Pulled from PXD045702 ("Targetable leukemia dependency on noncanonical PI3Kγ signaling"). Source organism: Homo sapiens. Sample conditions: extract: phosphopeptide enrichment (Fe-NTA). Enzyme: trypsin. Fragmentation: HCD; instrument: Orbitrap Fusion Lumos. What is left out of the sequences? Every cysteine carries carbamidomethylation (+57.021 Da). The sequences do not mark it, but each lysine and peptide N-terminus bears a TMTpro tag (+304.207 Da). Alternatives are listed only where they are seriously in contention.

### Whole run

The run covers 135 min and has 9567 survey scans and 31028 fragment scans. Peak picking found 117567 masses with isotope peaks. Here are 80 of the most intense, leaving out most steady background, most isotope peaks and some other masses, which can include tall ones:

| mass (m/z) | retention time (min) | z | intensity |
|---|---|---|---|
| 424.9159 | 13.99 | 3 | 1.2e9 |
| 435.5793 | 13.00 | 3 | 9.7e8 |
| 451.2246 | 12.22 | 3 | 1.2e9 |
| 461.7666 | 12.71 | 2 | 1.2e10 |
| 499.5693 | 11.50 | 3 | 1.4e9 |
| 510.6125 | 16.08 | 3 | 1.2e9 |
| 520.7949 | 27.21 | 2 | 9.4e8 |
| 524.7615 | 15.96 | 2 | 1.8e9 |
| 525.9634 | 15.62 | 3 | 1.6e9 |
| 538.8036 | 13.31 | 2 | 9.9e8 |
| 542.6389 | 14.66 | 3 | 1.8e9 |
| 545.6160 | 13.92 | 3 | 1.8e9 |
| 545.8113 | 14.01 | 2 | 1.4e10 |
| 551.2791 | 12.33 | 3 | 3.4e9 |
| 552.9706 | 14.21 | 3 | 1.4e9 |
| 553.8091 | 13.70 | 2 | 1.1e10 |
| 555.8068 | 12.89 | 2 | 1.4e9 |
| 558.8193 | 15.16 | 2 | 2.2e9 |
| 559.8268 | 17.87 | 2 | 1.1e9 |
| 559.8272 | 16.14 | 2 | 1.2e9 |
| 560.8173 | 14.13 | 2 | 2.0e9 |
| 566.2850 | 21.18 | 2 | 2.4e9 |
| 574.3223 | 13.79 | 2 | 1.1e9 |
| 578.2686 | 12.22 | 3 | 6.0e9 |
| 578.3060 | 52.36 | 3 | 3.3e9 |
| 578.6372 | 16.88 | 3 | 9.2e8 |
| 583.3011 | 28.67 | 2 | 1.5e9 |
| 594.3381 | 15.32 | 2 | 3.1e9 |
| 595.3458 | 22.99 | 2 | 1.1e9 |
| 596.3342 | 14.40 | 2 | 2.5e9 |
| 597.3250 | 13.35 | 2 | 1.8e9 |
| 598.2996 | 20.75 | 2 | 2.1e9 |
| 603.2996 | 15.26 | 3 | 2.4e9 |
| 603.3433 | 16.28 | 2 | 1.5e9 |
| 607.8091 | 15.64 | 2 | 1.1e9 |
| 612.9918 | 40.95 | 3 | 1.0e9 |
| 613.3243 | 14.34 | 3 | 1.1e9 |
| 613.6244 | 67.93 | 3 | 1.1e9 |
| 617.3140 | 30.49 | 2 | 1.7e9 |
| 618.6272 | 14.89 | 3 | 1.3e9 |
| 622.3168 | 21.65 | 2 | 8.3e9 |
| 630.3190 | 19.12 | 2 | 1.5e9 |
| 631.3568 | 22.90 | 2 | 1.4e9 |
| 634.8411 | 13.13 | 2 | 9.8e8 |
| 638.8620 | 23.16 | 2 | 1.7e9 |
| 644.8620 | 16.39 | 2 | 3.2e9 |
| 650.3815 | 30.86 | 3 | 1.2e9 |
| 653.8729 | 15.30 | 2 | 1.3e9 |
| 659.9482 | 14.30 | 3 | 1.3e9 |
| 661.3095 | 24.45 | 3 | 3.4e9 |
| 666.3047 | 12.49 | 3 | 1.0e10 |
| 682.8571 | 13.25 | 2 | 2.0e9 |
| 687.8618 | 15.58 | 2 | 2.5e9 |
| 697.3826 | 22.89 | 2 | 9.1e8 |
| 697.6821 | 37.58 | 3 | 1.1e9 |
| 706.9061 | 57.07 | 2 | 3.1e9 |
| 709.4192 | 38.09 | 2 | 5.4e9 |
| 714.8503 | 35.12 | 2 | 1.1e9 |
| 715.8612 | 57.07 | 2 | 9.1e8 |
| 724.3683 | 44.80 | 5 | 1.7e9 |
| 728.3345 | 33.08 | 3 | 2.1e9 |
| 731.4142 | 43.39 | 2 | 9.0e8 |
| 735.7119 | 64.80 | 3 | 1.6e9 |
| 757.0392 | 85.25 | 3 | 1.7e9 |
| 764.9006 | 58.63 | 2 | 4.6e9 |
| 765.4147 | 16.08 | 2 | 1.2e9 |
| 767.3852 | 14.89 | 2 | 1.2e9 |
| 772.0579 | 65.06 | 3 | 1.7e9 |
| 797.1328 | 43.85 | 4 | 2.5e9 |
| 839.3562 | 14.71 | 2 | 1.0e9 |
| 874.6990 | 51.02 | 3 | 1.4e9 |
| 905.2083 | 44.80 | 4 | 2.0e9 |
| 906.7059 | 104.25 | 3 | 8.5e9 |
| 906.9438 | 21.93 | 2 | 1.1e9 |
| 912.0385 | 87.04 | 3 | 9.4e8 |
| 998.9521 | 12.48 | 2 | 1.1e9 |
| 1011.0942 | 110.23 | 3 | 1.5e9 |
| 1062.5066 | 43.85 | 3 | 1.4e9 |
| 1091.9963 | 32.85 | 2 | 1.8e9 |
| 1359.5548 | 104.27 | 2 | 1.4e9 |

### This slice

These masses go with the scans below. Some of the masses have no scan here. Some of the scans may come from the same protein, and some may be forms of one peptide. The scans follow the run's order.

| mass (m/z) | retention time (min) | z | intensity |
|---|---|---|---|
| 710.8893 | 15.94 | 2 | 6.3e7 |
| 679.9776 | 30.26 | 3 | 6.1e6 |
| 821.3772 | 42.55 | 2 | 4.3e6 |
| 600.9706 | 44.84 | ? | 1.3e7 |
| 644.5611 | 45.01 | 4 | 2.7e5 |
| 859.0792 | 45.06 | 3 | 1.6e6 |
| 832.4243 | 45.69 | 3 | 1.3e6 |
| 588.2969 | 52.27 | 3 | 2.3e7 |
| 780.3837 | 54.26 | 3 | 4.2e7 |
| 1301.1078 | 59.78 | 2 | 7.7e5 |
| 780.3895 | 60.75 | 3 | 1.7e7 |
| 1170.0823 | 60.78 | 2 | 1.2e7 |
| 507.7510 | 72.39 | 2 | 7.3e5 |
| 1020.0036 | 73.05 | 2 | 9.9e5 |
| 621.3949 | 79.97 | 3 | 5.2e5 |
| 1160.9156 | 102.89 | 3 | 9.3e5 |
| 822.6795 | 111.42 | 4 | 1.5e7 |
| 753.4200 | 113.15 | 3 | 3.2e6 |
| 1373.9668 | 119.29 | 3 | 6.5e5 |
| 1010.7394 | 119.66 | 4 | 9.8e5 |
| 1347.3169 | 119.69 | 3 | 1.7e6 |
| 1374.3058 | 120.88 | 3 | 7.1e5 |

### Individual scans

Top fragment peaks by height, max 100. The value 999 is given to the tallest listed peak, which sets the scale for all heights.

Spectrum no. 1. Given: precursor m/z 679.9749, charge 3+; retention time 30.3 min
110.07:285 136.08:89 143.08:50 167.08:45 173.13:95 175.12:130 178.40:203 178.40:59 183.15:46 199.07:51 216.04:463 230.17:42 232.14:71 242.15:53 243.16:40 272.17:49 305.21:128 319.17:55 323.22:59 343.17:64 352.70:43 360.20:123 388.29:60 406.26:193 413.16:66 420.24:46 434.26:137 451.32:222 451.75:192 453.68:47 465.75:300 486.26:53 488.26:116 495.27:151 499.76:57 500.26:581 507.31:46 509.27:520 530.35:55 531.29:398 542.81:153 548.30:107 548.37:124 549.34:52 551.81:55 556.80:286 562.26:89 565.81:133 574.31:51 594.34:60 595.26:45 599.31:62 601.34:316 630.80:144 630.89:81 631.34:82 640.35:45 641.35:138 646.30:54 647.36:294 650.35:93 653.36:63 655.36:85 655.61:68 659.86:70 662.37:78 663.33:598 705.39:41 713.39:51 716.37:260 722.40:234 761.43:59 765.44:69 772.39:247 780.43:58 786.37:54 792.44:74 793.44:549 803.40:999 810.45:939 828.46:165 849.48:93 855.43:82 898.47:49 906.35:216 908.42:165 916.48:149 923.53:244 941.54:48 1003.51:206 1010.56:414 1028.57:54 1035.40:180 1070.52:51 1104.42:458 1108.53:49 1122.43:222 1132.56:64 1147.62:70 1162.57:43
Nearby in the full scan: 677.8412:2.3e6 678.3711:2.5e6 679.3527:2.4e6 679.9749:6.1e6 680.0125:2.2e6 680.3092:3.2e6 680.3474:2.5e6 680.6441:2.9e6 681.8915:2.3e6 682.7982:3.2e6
Peak assignments: 136.08 Imm-Y, 175.12 y1, 216.04 Imm-Y(ph), 232.14 y2, 305.21 intact tag, 343.17 y3-NH3, 360.20 y3, 406.26 a1, 434.26 b1, 488.26 y4, 548.30 b2, 601.34 y5, 646.30 b3-NH3, 663.33 b3, 716.37 y6, 786.37 y7-NH3, 803.40 y7, 898.47 y8-H2O, 906.35 b4, 916.48 y8, 1003.51 y9, 1035.40 b5, 1104.42 b6-H2O, 1122.43 b6, 1132.56 y10
Peptide matches:
* ENDY(+79.97)ESISDLQQGR (confidence 99%)
Protein: Phosphoprotein associated with glycosphingolipid-enriched microdomains 1 (PAG1, Q9NWQ8)

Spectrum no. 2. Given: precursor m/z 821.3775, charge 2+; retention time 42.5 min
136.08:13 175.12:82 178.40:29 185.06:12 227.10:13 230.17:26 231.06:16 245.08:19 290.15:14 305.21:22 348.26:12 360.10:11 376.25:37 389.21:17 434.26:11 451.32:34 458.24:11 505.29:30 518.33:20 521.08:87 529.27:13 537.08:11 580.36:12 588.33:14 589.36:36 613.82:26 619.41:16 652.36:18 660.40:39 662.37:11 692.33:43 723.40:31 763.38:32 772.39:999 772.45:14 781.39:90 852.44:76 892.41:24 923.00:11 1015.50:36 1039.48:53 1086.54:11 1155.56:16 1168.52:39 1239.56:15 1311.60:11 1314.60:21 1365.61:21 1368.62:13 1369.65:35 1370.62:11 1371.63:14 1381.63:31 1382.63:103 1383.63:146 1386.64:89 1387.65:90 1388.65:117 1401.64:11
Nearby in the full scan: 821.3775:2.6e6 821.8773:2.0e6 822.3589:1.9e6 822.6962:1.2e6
Peak assignments: 136.08 Imm-Y, 175.12 y1, 290.15 y2, 305.21 intact tag, 348.26 a1, 376.25 b1, 389.21 y3, 458.24 y4-H3PO4, 505.29 b2, 529.27 y5-H3PO4, 652.36 b3, 692.33 y6-H3PO4, 723.40 b4, 772.39 parent-H3PO4++, 852.44 b5, 892.41 y8-H3PO4, 1015.50 b6, 1039.48 y9-H3PO4, 1086.54 b7, 1155.56 b8-H3PO4, 1168.52 y10-H3PO4, 1369.65 b10-H3PO4
Peptide matches:
* AEFAEYAS(+79.97)VDR (confidence 99%)
Protein: Phosphoprotein associated with glycosphingolipid-enriched microdomains 1 (PAG1, Q9NWQ8)

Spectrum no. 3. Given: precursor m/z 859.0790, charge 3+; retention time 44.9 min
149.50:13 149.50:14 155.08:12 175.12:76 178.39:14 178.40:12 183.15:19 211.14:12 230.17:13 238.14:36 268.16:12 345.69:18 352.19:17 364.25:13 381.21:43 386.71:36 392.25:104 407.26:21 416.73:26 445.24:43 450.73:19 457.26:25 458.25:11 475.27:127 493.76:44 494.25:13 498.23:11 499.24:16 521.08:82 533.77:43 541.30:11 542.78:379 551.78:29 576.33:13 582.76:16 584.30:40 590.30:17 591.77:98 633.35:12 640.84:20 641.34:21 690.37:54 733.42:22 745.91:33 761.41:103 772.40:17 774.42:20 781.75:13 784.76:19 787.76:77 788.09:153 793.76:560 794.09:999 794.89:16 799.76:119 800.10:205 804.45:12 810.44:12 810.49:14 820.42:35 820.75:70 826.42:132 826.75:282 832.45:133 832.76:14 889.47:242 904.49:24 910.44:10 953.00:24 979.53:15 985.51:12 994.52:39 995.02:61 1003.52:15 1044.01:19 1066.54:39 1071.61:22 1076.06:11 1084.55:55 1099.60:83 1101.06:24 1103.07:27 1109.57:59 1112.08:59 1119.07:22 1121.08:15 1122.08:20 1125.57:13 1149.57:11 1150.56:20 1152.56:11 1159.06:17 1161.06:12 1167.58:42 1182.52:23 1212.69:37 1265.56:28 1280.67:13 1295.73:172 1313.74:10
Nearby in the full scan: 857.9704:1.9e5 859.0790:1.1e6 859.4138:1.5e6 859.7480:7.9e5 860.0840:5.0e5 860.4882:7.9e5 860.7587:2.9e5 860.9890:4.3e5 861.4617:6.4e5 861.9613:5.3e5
Peak assignments: 175.12 y1, 238.14 y4++, 268.16 internal GPL, 352.19 y6++, 364.25 a1, 386.71 y7-H3PO4++, 392.25 b1, 450.73 y8-H3PO4++, 457.26 y4-H2O, 458.25 y4-NH3, 475.27 y4, 494.25 y9-H3PO4++, 542.78 y10-H3PO4++, 576.33 b3, 582.76 y10-H2O++, 590.30 y5, 591.77 y10++, 633.35 b4, 690.37 b5, 733.42 a6, 761.41 b6, 772.40 y7-H3PO4, 794.89 y14-H3PO4++, 804.45 a7, 826.42 parent-H3PO4+++, 826.75 parent-H3PO4+++ 13C, 832.45 b7, 889.47 b8, 1071.61 a10, 1084.55 y10-H3PO4, 1099.60 b10, 1182.52 y10, 1212.69 b11, 1265.56 y11-H3PO4, 1295.73 b12-H3PO4
Peptide matches:
* SPSGGAAGPLLT(+79.97)PSQS(+79.97)LDGSRR (confidence 95%)
Protein: BTB/POZ domain-containing protein KCTD12 (KCTD12, Q96CX2)

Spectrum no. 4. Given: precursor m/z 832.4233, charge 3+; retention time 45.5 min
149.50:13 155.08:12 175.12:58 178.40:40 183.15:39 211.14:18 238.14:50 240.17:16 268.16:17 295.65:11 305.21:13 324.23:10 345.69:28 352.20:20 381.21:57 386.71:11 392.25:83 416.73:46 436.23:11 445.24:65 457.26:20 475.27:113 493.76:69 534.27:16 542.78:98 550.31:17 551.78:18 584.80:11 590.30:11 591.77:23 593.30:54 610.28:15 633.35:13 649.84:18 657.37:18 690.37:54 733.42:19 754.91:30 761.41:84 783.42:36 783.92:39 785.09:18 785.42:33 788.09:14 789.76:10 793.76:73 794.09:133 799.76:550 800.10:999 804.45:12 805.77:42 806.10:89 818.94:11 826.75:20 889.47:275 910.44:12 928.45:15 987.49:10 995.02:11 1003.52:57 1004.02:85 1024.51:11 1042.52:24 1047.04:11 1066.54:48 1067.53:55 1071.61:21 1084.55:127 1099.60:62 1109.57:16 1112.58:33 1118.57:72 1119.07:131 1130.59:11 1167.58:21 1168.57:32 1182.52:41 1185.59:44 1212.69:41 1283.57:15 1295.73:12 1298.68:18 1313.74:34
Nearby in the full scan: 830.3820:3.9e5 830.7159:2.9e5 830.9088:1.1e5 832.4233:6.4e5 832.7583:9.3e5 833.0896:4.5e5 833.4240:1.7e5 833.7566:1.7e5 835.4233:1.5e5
Relative to scan 3, the neutral mass is about 79.97 Da lighter. The peaks in common include that scan's b11, y1, y4, y4++, y5, y6++, y10 and y10++.
Peak assignments: 155.08 internal GP, 175.12 y1, 183.15 internal PL-CO, 211.14 internal PL, 238.14 y4++, 268.16 internal GPL, 295.65 y5++, 305.21 intact tag, 324.23 internal PLL, 352.20 y6++, 386.71 y7-H3PO4++, 392.25 b1, 457.26 y4-H2O, 475.27 y4, 542.78 y10-H3PO4++, 590.30 y5, 591.77 y10++, 593.30 y11-H3PO4++, 633.35 b4, 649.84 y12-H3PO4++, 690.37 b5, 733.42 a6, 754.91 y14-H3PO4++, 761.41 b6, 783.42 y15-H3PO4++, 783.92 y15-H3PO4++ 13C, 799.76 parent-H3PO4+++, 800.10 parent-H3PO4+++ 13C, 818.94 y16-H3PO4++, 826.75 parent-NH3+++, 889.47 b8, 987.49 y9-H3PO4, 1003.52 y21-H3PO4++, 1004.02 y21-H3PO4++ 13C, 1071.61 a10, 1084.55 y10-H3PO4, 1099.60 b10, 1182.52 y10, 1185.59 y11-H3PO4, 1212.69 b11, 1283.57 y11, 1295.73 b12-H2O, 1298.68 y12-H3PO4, 1313.74 b12
Peptide matches:
* SPSGGAAGPLLTPSQS(+79.97)LDGSRR (confidence 70%)
* SPSGGAAGPLLTPS(+79.97)QSLDGSRR (confidence 25%)
Protein: BTB/POZ domain-containing protein KCTD12 (KCTD12, Q96CX2)

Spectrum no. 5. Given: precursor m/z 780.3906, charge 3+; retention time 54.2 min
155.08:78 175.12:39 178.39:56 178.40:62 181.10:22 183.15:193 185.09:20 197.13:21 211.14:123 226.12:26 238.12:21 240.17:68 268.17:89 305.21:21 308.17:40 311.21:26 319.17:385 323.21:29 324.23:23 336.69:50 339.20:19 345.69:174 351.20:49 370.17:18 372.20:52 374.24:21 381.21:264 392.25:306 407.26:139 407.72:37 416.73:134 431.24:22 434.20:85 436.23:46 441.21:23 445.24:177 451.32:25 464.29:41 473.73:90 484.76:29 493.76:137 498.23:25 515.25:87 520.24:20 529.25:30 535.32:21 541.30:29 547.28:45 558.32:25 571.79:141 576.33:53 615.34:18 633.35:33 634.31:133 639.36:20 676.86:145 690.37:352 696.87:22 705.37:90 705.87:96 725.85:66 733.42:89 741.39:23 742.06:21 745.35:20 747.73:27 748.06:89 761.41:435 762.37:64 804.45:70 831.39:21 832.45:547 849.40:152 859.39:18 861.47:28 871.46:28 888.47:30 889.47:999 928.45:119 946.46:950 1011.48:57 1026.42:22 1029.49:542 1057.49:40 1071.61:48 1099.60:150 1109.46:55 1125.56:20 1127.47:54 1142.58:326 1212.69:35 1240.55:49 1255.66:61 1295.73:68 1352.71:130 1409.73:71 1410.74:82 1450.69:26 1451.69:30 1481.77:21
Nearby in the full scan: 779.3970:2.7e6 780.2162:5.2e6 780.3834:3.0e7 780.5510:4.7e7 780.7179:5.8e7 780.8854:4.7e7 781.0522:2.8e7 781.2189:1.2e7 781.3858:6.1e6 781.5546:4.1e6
Against scan 3, the neutral mass is about 236.07 Da lighter. The peaks in common include scan 3's b4, b5, b6, b7, b8, b10, b11 and y1. Moved by the same mass, divided by the ion's charge: that scan's y10 to 946.46 (y9 here), y10++ to 473.73 (y9++ here).
Peak assignments: 155.08 internal GP, 175.12 y1, 183.15 internal PL-CO, 185.09 internal PS, 211.14 internal PL, 226.12 internal AGP, 268.17 internal GPL, 305.21 intact tag, 319.17 y3, 324.23 internal PLL, 339.20 internal AGPL, 370.17 internal PSGGA, 392.25 b1, 434.20 y4, 441.21 internal PSGGAA, 473.73 y9++, 515.25 y10-H3PO4++, 547.28 y5, 558.32 b3-H2O, 571.79 y11-H3PO4++, 576.33 b3, 615.34 b4-H2O, 633.35 b4, 634.31 y6, 676.86 y13-H3PO4++, 690.37 b5, 705.37 y14-H3PO4++, 705.87 y14-H3PO4++ 13C, 725.85 y13++, 733.42 a6, 745.35 y7-NH3, 747.73 parent-H3PO4+++, 761.41 b6, 762.37 y7, 804.45 a7, 831.39 y8-H2O, 832.45 b7, 849.40 y8, 861.47 a8, 871.46 b8-H2O, 889.47 b8, 928.45 y9-H2O, 946.46 y9, 1029.49 y10-H3PO4, 1071.61 a10, 1099.60 b10, 1109.46 y10-H2O, 1127.47 y10, 1142.58 y11-H3PO4, 1212.69 b11, 1240.55 y11, 1255.66 y12-H3PO4, 1295.73 b12-H3PO4, 1352.71 y13-H3PO4, 1409.73 y14-H3PO4, 1410.74 y14-H3PO4 13C, 1450.69 y13, 1451.69 y13 13C
Peptide matches:
* SPSGGAAGPLLT(+79.97)PSQSLDGSR (confidence 99%)
Protein: BTB/POZ domain-containing protein KCTD12 (KCTD12, Q96CX2)

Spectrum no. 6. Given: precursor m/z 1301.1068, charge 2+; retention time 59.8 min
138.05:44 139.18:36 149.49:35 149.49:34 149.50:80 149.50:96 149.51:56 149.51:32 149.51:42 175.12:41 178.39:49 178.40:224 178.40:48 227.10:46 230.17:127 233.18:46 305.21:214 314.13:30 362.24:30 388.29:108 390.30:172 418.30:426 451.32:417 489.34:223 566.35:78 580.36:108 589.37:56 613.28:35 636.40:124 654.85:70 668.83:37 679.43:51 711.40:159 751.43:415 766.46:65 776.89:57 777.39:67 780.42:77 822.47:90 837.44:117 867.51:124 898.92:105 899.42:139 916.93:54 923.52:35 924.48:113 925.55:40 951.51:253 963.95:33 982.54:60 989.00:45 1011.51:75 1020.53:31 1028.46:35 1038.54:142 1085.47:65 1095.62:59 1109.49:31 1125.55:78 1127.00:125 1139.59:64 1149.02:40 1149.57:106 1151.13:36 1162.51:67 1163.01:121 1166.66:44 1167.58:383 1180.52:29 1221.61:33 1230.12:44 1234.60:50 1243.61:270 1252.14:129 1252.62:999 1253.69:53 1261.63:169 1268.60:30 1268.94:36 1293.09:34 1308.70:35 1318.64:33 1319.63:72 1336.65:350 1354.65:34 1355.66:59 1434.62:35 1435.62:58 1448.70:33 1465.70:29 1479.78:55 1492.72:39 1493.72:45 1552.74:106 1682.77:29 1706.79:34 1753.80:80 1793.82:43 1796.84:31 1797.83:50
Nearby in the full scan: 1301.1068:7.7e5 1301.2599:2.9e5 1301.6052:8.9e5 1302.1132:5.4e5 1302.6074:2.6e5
Peak assignments: 227.10 internal EP, 305.21 intact tag, 314.13 internal SEP, 390.30 a1, 418.30 b1, 451.32 y1, 489.34 b2, 580.36 y2, 636.40 b3, 668.83 y10-H3PO4++, 711.40 y3, 751.43 b4, 780.42 y4-H3PO4, 822.47 b5, 837.44 y5-H3PO4, 923.52 a6, 924.48 y6-H3PO4, 951.51 b6, 1011.51 y7-H3PO4, 1020.53 b7-H2O, 1038.54 b7, 1109.49 y7, 1125.55 y8-H3PO4, 1139.59 a8, 1149.57 b8-H2O, 1167.58 b8, 1336.65 y10-H3PO4, 1434.62 y10, 1435.62 y10 13C, 1465.70 y11-H3PO4, 1492.72 b11, 1493.72 b11 13C, 1552.74 y12-H3PO4, 1706.79 b14-NH3
Peptide matches:
* IAFDAESEPNNSSGS(+79.97)MEK (confidence 98%)
Protein: Engulfment and cell motility protein 1 (ELMO1, Q92556)

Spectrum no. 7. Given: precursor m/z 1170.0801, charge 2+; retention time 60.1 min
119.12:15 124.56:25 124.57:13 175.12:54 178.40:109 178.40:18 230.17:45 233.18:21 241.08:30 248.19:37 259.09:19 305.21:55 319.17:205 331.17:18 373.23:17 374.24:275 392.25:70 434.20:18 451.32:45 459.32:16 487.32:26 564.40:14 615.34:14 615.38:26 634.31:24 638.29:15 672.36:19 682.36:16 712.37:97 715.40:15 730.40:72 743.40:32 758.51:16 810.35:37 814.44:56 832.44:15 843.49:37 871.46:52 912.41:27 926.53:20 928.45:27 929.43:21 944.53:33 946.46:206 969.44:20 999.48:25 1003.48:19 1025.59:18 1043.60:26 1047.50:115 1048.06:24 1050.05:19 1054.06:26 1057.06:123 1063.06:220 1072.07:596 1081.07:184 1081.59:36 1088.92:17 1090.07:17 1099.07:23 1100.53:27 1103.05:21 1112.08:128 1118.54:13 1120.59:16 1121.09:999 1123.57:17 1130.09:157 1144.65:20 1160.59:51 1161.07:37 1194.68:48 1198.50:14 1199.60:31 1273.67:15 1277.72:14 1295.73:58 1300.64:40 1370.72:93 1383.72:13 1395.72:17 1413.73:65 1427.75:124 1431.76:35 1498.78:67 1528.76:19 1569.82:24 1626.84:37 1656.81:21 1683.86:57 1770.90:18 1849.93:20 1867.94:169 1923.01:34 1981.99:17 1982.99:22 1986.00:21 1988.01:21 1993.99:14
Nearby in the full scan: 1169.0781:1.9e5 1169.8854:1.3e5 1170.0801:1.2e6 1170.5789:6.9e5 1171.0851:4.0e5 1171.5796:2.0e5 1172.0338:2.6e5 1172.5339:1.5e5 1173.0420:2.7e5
Same neutral mass as scan 5, at another charge, but 6 min later. A modification may sit on another residue here, which would move the fragments between the two sites. Shared peaks include scan 5's y1, y3, y4, y6 and y9.
Peak assignments: 175.12 y1, 305.21 intact tag, 319.17 y3, 434.20 y4, 615.34 b4-H3PO4, 634.31 y6, 638.29 b3-H2O, 672.36 b5-H3PO4, 743.40 b6-H3PO4, 814.44 b7-H3PO4, 871.46 b8-H3PO4, 912.41 b7, 928.45 y9-H2O, 929.43 y9-NH3, 946.46 y9, 969.44 b8, 1047.50 y10, 1081.59 b10-H3PO4, 1121.09 parent-H3PO4++, 1160.59 y11, 1161.07 parent-H2O++, 1194.68 b11-H3PO4, 1273.67 y12, 1295.73 b12-H3PO4, 1370.72 y13, 1427.75 y14, 1498.78 y15, 1569.82 y16, 1626.84 y17, 1683.86 y18, 1770.90 y19, 1849.93 y20-H2O, 1867.94 y20, 1923.01 b18-H3PO4
Peptide matches:
* S(+79.97)PSGGAAGPLLTPSQSLDGSR (confidence 99%)
Protein: BTB/POZ domain-containing protein KCTD12 (KCTD12, Q96CX2)

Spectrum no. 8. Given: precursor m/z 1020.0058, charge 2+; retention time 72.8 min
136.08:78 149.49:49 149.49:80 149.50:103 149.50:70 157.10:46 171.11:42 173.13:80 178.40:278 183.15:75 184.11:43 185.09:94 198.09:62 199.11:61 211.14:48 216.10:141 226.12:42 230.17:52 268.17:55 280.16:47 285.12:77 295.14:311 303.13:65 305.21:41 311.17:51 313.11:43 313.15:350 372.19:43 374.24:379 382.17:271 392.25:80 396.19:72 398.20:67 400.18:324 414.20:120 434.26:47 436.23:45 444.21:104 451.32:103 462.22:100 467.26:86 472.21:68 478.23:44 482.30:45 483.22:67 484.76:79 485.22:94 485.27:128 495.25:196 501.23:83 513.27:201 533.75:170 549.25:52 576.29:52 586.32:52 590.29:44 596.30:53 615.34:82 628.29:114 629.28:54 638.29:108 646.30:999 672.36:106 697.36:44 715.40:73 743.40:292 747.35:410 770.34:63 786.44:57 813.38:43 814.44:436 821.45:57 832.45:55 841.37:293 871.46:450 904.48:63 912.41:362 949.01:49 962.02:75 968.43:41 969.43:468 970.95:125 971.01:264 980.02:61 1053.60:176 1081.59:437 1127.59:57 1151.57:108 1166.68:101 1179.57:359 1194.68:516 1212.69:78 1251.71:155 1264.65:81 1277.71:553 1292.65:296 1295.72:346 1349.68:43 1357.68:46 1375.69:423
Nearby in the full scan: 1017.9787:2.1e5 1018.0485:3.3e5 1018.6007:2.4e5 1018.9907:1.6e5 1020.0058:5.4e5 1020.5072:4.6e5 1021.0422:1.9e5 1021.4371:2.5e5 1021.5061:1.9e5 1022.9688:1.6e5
Against scan 7, the neutral mass is about 300.15 Da lighter. Recurring here: scan 7's b7 and b8. Moved by the same mass: that scan's y9 to 646.30 (y6 here), y10 to 747.35 (y7 here), y14 to 1127.59 (y11 here).
Peak assignments: 157.10 internal PS-CO, 171.11 internal TP-CO, 183.15 internal PL-CO, 185.09 internal PS, 198.09 internal SQ-H2O, 199.11 internal TP, 211.14 internal PL, 216.10 internal SQ, 226.12 internal AGP, 268.17 internal GPL, 285.12 internal SQS-H2O, 295.14 internal PSQ-H2O, 303.13 internal SQS, 305.21 intact tag, 313.15 internal PSQ, 400.18 internal PSQS, 414.20 internal TPSQ, 444.21 y4-H2O, 462.22 y4, 472.21 b1, 513.27 internal PSQSL, 549.25 y5, 615.34 b4-H3PO4, 629.28 y6-NH3, 638.29 b3-H2O, 646.30 y6, 672.36 b5-H3PO4, 743.40 b6-H3PO4, 747.35 y7, 770.34 b5, 813.38 a6, 814.44 b7-H3PO4, 841.37 b6, 871.46 b8-H3PO4, 912.41 b7, 969.43 b8, 971.01 parent-H3PO4++, 1081.59 b10-H3PO4, 1127.59 y11, 1151.57 a10, 1179.57 b10, 1194.68 b11-H3PO4, 1264.65 a11, 1292.65 b11, 1295.72 b12-H3PO4, 1375.69 b12-H2O
Peptide matches:
* S(+79.97)PSGGAAGPLLTPSQSLD (confidence 95%)
Protein: BTB/POZ domain-containing protein KCTD12 (KCTD12, Q96CX2)

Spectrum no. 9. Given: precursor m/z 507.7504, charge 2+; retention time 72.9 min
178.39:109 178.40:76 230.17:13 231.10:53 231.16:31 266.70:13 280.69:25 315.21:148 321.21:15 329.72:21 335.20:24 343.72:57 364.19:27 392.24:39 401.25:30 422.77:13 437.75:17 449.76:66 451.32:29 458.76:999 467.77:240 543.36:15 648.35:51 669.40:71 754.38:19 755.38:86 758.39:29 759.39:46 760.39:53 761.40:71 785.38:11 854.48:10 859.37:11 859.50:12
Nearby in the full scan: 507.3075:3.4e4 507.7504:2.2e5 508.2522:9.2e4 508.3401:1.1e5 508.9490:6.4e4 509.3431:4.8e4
Peak assignments: no ion series assigned
Peptide matches: no confident match

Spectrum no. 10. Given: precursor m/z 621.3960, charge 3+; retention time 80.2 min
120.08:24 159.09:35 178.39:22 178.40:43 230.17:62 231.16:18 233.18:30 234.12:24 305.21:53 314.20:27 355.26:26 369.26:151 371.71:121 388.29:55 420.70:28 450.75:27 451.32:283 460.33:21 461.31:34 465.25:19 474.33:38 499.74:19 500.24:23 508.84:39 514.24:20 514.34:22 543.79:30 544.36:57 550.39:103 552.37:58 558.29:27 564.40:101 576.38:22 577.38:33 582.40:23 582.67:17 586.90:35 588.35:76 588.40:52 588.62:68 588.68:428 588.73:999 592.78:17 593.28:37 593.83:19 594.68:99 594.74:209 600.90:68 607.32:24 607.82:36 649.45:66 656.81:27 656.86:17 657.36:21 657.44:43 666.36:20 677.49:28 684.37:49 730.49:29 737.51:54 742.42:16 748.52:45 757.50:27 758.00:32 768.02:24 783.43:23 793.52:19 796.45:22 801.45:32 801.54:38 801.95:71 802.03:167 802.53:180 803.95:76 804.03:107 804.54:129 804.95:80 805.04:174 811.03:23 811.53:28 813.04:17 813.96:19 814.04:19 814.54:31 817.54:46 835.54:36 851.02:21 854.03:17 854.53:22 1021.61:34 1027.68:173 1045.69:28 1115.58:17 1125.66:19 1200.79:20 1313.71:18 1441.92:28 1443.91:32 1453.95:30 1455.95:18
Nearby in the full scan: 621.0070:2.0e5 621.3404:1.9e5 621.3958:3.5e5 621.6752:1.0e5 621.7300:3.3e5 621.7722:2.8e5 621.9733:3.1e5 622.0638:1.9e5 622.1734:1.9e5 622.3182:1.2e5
Peak assignments: 305.21 intact tag, 369.26 b1++, 451.32 y1, 474.33 b3++, 508.84 b4-H3PO4++, 514.34 y7-H3PO4++, 544.36 b5-H3PO4++, 564.40 y2, 588.73 parent-H3PO4+++, 600.90 b6-H3PO4++, 657.44 b7-H3PO4++, 677.49 y3, 737.51 b1, 748.52 y4, 817.54 b2-NH3, 1027.68 y7-H3PO4, 1125.66 y7, 1200.79 b6-H3PO4
Peptide matches:
* KPLS(+79.97)AIIK (confidence 90%)
Protein: Engulfment and cell motility protein 1 (ELMO1, Q92556)

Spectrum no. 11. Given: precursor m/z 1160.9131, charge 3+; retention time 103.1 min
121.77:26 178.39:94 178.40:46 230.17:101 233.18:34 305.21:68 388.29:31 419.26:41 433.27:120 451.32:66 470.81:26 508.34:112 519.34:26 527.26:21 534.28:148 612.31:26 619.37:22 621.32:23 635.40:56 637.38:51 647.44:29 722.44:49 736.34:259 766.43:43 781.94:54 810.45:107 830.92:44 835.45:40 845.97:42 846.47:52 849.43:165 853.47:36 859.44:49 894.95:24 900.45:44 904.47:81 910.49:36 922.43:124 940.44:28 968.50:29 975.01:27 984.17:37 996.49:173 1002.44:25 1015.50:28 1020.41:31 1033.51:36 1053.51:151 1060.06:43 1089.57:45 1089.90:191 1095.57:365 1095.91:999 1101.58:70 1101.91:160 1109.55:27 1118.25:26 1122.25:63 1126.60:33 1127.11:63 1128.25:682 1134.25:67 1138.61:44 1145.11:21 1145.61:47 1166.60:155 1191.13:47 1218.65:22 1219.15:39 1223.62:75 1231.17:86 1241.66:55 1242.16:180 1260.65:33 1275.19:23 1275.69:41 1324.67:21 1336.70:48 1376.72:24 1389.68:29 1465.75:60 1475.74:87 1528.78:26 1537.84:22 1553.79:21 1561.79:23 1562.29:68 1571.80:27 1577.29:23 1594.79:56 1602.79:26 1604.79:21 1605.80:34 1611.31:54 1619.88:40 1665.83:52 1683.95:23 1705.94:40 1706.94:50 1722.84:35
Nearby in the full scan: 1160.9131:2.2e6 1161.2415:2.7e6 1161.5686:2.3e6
Peak assignments: 305.21 intact tag, 451.32 y1, 508.34 y2, 830.92 y12++
Peptide matches:
* ETNDDNYGPGPSLRPPNVACWRDGGK (confidence 25%)
* QSVNVES(+79.97)ILGNSCDPEEEAPPPVPVK picked at isotope +1 (confidence 20%)
* other (confidence 55%)

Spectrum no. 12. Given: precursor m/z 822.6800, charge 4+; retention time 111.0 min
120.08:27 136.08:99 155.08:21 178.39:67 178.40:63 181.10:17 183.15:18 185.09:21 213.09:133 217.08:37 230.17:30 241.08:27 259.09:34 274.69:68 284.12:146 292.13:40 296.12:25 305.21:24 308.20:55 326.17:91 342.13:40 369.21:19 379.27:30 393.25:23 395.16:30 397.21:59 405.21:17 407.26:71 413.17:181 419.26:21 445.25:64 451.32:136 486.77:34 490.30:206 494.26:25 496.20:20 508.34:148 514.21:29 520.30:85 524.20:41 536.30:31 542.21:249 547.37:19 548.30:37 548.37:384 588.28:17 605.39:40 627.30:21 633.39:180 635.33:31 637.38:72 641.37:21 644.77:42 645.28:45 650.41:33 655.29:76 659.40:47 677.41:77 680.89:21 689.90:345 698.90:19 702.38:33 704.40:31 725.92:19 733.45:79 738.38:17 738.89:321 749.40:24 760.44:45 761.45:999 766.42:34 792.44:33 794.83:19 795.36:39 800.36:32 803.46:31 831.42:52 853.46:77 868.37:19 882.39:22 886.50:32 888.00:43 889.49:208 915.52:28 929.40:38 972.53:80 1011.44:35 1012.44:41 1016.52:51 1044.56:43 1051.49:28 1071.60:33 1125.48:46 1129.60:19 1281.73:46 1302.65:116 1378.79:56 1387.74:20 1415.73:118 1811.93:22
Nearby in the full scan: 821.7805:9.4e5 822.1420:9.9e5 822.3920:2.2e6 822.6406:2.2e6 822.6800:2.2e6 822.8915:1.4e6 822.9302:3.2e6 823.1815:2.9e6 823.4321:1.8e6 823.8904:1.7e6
Peak assignments: 155.08 internal PG, 185.09 internal PD-CO, 213.09 internal PD, 241.08 internal EE-H2O, 259.09 internal EE, 274.69 y2++, 284.12 internal PGE, 305.21 intact tag, 308.20 internal PPL, 326.17 internal LPD, 342.13 internal PDE, 397.21 internal PDIA, 407.26 internal PPLV, 413.17 internal PGEE, 445.25 y5++, 451.32 y1, 486.77 y6-H3PO4++, 494.26 internal PDIAP, 520.30 b3, 536.30 y7-H3PO4++, 542.21 internal PGEEE, 548.37 y2, 588.28 internal PPLVT(+79.97), 605.39 a4, 633.39 b4, 641.37 y9-H3PO4++, 655.29 internal PGEEEL, 659.40 y3-H2O, 677.41 y3, 689.90 y10-H3PO4++, 733.45 a5, 738.89 y10++, 761.45 b5, 792.44 y4, 888.00 y14-H3PO4++, 889.49 y5, 915.52 b7, 972.53 y6-H3PO4, 1044.56 b8, 1071.60 y7-H3PO4, 1281.73 y9-H3PO4, 1302.65 b10, 1378.79 y10-H3PO4, 1387.74 a11, 1415.73 b11, 1811.93 b15
Peptide matches:
* GTGLQPGEEELPDIAPPLVT(+79.97)PDEPK (confidence 99%)
Protein: Ubiquitin carboxyl-terminal hydrolase 5 (USP5, P45974)

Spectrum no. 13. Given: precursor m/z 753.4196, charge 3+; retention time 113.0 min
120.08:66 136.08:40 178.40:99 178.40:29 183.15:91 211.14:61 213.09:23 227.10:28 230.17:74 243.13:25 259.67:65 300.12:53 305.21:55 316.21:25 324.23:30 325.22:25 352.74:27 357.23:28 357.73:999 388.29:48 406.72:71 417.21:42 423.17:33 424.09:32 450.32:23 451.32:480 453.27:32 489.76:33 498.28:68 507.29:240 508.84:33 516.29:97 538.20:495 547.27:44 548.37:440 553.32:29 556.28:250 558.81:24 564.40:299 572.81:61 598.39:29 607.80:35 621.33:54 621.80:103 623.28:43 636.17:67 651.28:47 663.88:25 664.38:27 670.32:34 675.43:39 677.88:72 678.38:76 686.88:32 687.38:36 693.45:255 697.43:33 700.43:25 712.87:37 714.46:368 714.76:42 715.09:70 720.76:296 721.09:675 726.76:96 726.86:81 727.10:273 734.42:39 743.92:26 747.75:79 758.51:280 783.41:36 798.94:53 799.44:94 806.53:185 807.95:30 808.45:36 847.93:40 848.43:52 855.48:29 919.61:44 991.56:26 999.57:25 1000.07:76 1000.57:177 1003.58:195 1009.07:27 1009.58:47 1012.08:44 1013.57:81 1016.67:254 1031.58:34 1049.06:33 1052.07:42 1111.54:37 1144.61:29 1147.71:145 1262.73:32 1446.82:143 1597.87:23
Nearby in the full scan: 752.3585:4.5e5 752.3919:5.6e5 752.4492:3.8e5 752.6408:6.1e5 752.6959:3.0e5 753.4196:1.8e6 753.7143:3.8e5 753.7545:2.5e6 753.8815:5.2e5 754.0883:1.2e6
Peak assignments: 183.15 internal PL-CO, 211.14 internal PL, 243.13 internal LE, 259.67 b2++, 300.12 internal PSD, 305.21 intact tag, 316.21 b3++, 324.23 internal PLL, 357.73 b4-H3PO4++, 406.72 b4++, 451.32 y1, 453.27 internal PLLE, 489.76 b6-H2O++, 507.29 b7-H3PO4++, 508.84 y6++, 547.27 b7-H2O++, 556.28 b7++, 564.40 y2, 572.81 b8-H3PO4++, 621.33 b9-H3PO4++, 621.80 b8++, 670.32 b9++, 675.43 y3-H2O, 677.88 b10-H3PO4++, 678.38 b10-H3PO4++ 13C, 693.45 y3, 714.46 b4-H3PO4, 720.76 parent-H3PO4+++, 721.09 parent-H3PO4+++ 13C, 726.86 b10++, 734.42 b11-H3PO4++, 747.75 parent-NH3+++, 783.41 b11++, 798.94 b12-H3PO4++, 799.44 b12-H3PO4++ 13C, 806.53 y4, 847.93 b12++, 848.43 b12++ 13C, 855.48 b13-H3PO4++, 919.61 y5, 1013.57 b7-H3PO4, 1016.67 y6, 1111.54 b7, 1144.61 b8-H3PO4, 1147.71 y7, 1262.73 y8, 1446.82 y10
Peptide matches:
* GRLT(+79.97)PSDMPLLELK (confidence 99%)
Protein: Activating signal cointegrator 1 complex subunit 2 (ASCC2, Q9H1I8)

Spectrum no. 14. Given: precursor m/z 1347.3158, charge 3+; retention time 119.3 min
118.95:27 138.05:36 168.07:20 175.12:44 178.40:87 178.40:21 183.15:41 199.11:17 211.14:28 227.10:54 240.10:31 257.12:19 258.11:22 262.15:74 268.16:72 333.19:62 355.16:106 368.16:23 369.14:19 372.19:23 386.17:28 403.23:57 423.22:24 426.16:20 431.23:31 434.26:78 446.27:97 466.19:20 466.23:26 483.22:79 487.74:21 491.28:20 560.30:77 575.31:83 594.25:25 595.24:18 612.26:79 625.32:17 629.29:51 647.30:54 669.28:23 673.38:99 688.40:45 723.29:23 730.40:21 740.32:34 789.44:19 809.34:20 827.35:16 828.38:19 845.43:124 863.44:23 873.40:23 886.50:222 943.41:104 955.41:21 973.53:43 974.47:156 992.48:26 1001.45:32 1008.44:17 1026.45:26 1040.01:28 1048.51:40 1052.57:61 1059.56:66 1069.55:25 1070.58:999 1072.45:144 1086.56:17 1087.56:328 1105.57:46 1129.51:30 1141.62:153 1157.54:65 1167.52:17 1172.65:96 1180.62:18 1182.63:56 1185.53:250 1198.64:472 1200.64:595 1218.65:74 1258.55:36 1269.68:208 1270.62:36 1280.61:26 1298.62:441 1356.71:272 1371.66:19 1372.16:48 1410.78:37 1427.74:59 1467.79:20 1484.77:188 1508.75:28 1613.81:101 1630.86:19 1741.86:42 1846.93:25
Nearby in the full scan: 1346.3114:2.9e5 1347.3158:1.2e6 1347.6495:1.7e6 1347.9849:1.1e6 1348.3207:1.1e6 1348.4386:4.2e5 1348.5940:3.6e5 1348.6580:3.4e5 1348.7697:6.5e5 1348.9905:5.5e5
Peak assignments: 175.12 y1, 183.15 internal LP-CO, 199.11 internal PT, 211.14 internal LP, 227.10 internal EP, 240.10 internal EQ-H2O, 257.12 internal QQ, 258.11 internal EQ, 262.15 y2, 268.16 internal PLG, 333.19 y3, 355.16 internal PEQ, 368.16 internal EQQ-H2O, 386.17 internal EQQ, 431.23 internal PLGY, 434.26 b1, 446.27 y4, 483.22 internal PEQQ, 491.28 b2, 560.30 b3-H3PO4, 575.31 y5, 612.26 internal PEQQE, 625.32 internal PSPTLE, 647.30 internal PLGYSE, 669.28 internal PEQQEG, 673.38 b4-H3PO4, 688.40 y6, 730.40 b5-H3PO4, 789.44 y7, 828.38 b5, 845.43 b6-H3PO4, 886.50 y8, 943.41 b6, 973.53 y9, 974.47 b7-H3PO4, 1040.01 y21-NH3++, 1048.51 y21++, 1052.57 y10-H2O, 1070.58 y10, 1072.45 b7, 1087.56 b8-H3PO4, 1141.62 y11, 1157.54 a8, 1167.52 b8-H2O, 1180.62 y12-H2O, 1185.53 b8, 1198.64 y12, 1200.64 b9-H3PO4, 1269.68 y13, 1270.62 a9, 1280.61 b9-H2O, 1298.62 b9, 1356.71 y14, 1371.66 y27++, 1372.16 y27++ 13C, 1410.78 b11-H3PO4, 1427.74 y15, 1467.79 b12-H3PO4, 1484.77 y16, 1508.75 b11, 1613.81 y17, 1630.86 b13-H3PO4, 1741.86 y18, 1846.93 b15-H3PO4
Peptide matches:
* EGS(+79.97)LGDELLPLGYSEPEQQEGASAGAPSPTLELASR (confidence 99%)
Protein: BTB/POZ domain-containing protein KCTD12 (KCTD12, Q96CX2)

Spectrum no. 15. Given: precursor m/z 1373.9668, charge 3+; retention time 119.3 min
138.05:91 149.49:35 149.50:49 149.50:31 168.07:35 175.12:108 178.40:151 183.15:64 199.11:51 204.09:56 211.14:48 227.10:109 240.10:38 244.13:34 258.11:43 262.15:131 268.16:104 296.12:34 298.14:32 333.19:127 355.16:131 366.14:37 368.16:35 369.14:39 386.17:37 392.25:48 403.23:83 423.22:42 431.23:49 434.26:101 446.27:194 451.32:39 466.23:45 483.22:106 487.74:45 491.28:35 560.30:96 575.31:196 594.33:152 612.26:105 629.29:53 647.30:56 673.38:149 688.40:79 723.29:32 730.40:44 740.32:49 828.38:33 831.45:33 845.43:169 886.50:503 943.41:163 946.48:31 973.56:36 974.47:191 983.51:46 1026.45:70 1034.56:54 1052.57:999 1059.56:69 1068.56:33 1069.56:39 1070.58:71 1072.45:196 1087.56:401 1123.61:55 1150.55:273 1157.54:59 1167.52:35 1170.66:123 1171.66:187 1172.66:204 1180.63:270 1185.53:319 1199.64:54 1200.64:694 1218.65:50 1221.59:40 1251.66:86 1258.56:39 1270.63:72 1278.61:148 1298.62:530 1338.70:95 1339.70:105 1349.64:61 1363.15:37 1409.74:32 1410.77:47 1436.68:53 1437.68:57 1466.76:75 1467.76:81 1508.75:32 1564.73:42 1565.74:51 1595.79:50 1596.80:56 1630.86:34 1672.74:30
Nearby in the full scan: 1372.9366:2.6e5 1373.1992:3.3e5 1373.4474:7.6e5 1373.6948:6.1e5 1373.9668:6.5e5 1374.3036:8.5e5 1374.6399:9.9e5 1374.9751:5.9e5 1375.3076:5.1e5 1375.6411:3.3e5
Against scan 14, the neutral mass is about 79.95 Da heavier. Recurring here: that scan's b11, y1, y2, y3, y4, y5, y6 and y8. Moved by the same mass: that scan's y10 to 1150.55, y11 to 1221.59, y12 to 1278.61, y13 to 1349.64, y14 to 1436.68.
Peak assignments: 175.12 y1, 183.15 internal LP-CO, 199.11 internal PT, 211.14 internal LP, 227.10 internal EP, 240.10 internal EQ-H2O, 258.11 internal EQ, 262.15 y2, 268.16 internal PLG, 333.19 y3, 355.16 internal PEQ, 368.16 internal EQQ-H2O, 386.17 internal EQQ, 431.23 internal PLGY, 434.26 b1, 446.27 y4, 483.22 internal PEQQ, 491.28 b2, 560.30 b3-H3PO4, 575.31 y5, 612.26 internal PEQQE, 647.30 internal PLGYSE, 673.38 b4-H3PO4, 688.40 y6, 730.40 b5-H3PO4, 828.38 b5, 845.43 b6-H3PO4, 886.50 y8, 943.41 b6, 974.47 b7-H3PO4, 1052.57 y10-H3PO4, 1072.45 b7, 1087.56 b8-H3PO4, 1123.61 y11-H3PO4, 1150.55 y10, 1157.54 a8, 1167.52 b8-H2O, 1180.63 y12-H3PO4, 1185.53 b8, 1200.64 b9-H3PO4, 1221.59 y11, 1251.66 y13-H3PO4, 1270.63 a9, 1278.61 y12, 1298.62 b9, 1338.70 y14-H3PO4, 1339.70 y14-H3PO4 13C, 1349.64 y13, 1409.74 y15-H3PO4, 1410.77 b11-H3PO4, 1436.68 y14, 1437.68 y14 13C, 1466.76 y16-H3PO4, 1467.76 y16-H3PO4 13C, 1508.75 b11, 1564.73 y16, 1565.74 y16 13C, 1595.79 y17-H3PO4, 1596.80 y17-H3PO4 13C, 1630.86 b13-H3PO4
Peptide matches:
* EGS(+79.97)LGDELLPLGYSEPEQQEGASAGAPS(+79.97)PTLELASR (confidence 99%)
Protein: BTB/POZ domain-containing protein KCTD12 (KCTD12, Q96CX2)

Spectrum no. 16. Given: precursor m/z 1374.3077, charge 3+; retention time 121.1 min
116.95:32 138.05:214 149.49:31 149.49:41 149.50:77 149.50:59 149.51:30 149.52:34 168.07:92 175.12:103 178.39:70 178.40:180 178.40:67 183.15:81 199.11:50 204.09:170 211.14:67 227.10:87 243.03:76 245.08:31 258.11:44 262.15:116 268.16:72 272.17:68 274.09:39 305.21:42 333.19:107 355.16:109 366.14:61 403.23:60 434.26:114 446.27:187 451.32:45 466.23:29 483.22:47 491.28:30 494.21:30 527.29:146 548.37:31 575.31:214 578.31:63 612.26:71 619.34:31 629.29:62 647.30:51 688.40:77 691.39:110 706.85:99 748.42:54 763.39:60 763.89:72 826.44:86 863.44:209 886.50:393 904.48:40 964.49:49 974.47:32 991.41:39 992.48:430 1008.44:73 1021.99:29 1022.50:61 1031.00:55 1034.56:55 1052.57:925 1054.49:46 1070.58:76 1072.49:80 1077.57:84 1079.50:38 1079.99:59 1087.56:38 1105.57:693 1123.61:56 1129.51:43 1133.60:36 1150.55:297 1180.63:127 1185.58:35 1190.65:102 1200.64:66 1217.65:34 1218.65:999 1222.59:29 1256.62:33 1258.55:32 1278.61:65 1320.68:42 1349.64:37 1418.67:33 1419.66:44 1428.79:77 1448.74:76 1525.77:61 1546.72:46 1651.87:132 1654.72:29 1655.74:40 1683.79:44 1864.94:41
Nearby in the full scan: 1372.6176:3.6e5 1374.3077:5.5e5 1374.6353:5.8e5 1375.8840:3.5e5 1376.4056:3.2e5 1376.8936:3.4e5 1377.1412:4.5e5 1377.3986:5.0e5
Peak assignments: 175.12 y1, 183.15 internal LP-CO, 199.11 internal PT, 211.14 internal LP, 227.10 internal EP, 245.08 internal DE, 258.11 internal EQ, 262.15 y2, 268.16 internal PLG, 305.21 intact tag, 333.19 y3, 355.16 internal PEQ, 434.26 b1, 446.27 y4, 483.22 internal PEQQ, 491.28 b2, 575.31 y5, 578.31 b3, 612.26 internal PEQQE, 647.30 internal PLGYSE, 688.40 y6, 691.39 b4, 748.42 b5, 863.44 b6, 886.50 y8, 964.49 a7, 974.47 b7-H2O, 992.48 b7, 1052.57 y10-H3PO4, 1077.57 a8, 1079.50 y21-H3PO4++, 1079.99 y21-H3PO4++ 13C, 1087.56 b8-H2O, 1105.57 b8, 1123.61 y11-H3PO4, 1150.55 y10, 1180.63 y12-H3PO4, 1190.65 a9, 1200.64 b9-H2O, 1218.65 b9, 1278.61 y12, 1349.64 y13, 1418.67 y14-H3PO4, 1419.66 y14-H3PO4 13C, 1428.79 b11, 1546.72 y16-H3PO4, 1864.94 b15
Peptide matches:
* EGSLGDELLPLGYSEPEQQEGAS(+79.97)AGAPS(+79.97)PTLELASR picked at isotope +1 (confidence 99%)
Protein: BTB/POZ domain-containing protein KCTD12 (KCTD12, Q96CX2)

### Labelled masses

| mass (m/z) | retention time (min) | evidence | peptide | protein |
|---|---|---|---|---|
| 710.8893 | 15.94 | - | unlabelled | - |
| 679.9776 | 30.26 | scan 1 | ENDY(+79.97)ESISDLQQGR | PAG1 |
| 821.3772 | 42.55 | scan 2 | AEFAEYAS(+79.97)VDR | PAG1 |
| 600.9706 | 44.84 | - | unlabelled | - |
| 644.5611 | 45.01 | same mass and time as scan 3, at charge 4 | SPSGGAAGPLLT(+79.97)PSQS(+79.97)LDGSRR | KCTD12 |
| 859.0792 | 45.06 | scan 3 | SPSGGAAGPLLT(+79.97)PSQS(+79.97)LDGSRR | KCTD12 |
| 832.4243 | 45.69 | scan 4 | SPSGGAAGPLLTPSQS(+79.97)LDGSRR (site uncertain) | KCTD12 |
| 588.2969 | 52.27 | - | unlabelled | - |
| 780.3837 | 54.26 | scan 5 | SPSGGAAGPLLT(+79.97)PSQSLDGSR | KCTD12 |
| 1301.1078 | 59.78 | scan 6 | IAFDAESEPNNSSGS(+79.97)MEK | ELMO1 |
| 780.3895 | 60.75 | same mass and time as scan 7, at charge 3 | S(+79.97)PSGGAAGPLLTPSQSLDGSR | KCTD12 |
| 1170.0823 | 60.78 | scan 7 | S(+79.97)PSGGAAGPLLTPSQSLDGSR | KCTD12 |
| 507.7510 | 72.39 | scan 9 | unlabelled | - |
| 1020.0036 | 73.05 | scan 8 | S(+79.97)PSGGAAGPLLTPSQSLD | KCTD12 |
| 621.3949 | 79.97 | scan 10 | KPLS(+79.97)AIIK | ELMO1 |
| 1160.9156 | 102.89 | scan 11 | ETNDDNYGPGPSLRPPNVACWRDGGK (only a guess) | - |
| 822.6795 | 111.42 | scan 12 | GTGLQPGEEELPDIAPPLVT(+79.97)PDEPK | USP5 |
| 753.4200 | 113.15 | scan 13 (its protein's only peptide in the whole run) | GRLT(+79.97)PSDMPLLELK | ASCC2 (rests on one peptide) |
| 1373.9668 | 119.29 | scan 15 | EGS(+79.97)LGDELLPLGYSEPEQQEGASAGAPS(+79.97)PTLELASR | KCTD12 |
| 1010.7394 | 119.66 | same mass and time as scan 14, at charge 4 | EGS(+79.97)LGDELLPLGYSEPEQQEGASAGAPSPTLELASR | KCTD12 |
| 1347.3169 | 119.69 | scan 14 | EGS(+79.97)LGDELLPLGYSEPEQQEGASAGAPSPTLELASR | KCTD12 |
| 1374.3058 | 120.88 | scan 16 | EGSLGDELLPLGYSEPEQQEGAS(+79.97)AGAPS(+79.97)PTLELASR picked at isotope +1 | KCTD12 |

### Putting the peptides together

- Scans 1 and 2: 2 peptides of Phosphoprotein associated with glycosphingolipid-enriched microdomains 1 (PAG1, Q9NWQ8). These scans cover residues 222-232 and 414-427 of its 432 residues.
- Scans 3, 4, 5, 7, 8, 14, 15 and 16: 4 peptides of BTB/POZ domain-containing protein KCTD12 (KCTD12, Q96CX2). These scans cover residues 149-206 of its 325 residues.
- Scans 6 and 10: 2 peptides of Engulfment and cell motility protein 1 (ELMO1, Q92556). These scans cover residues 28-35 and 330-347 of its 727 residues.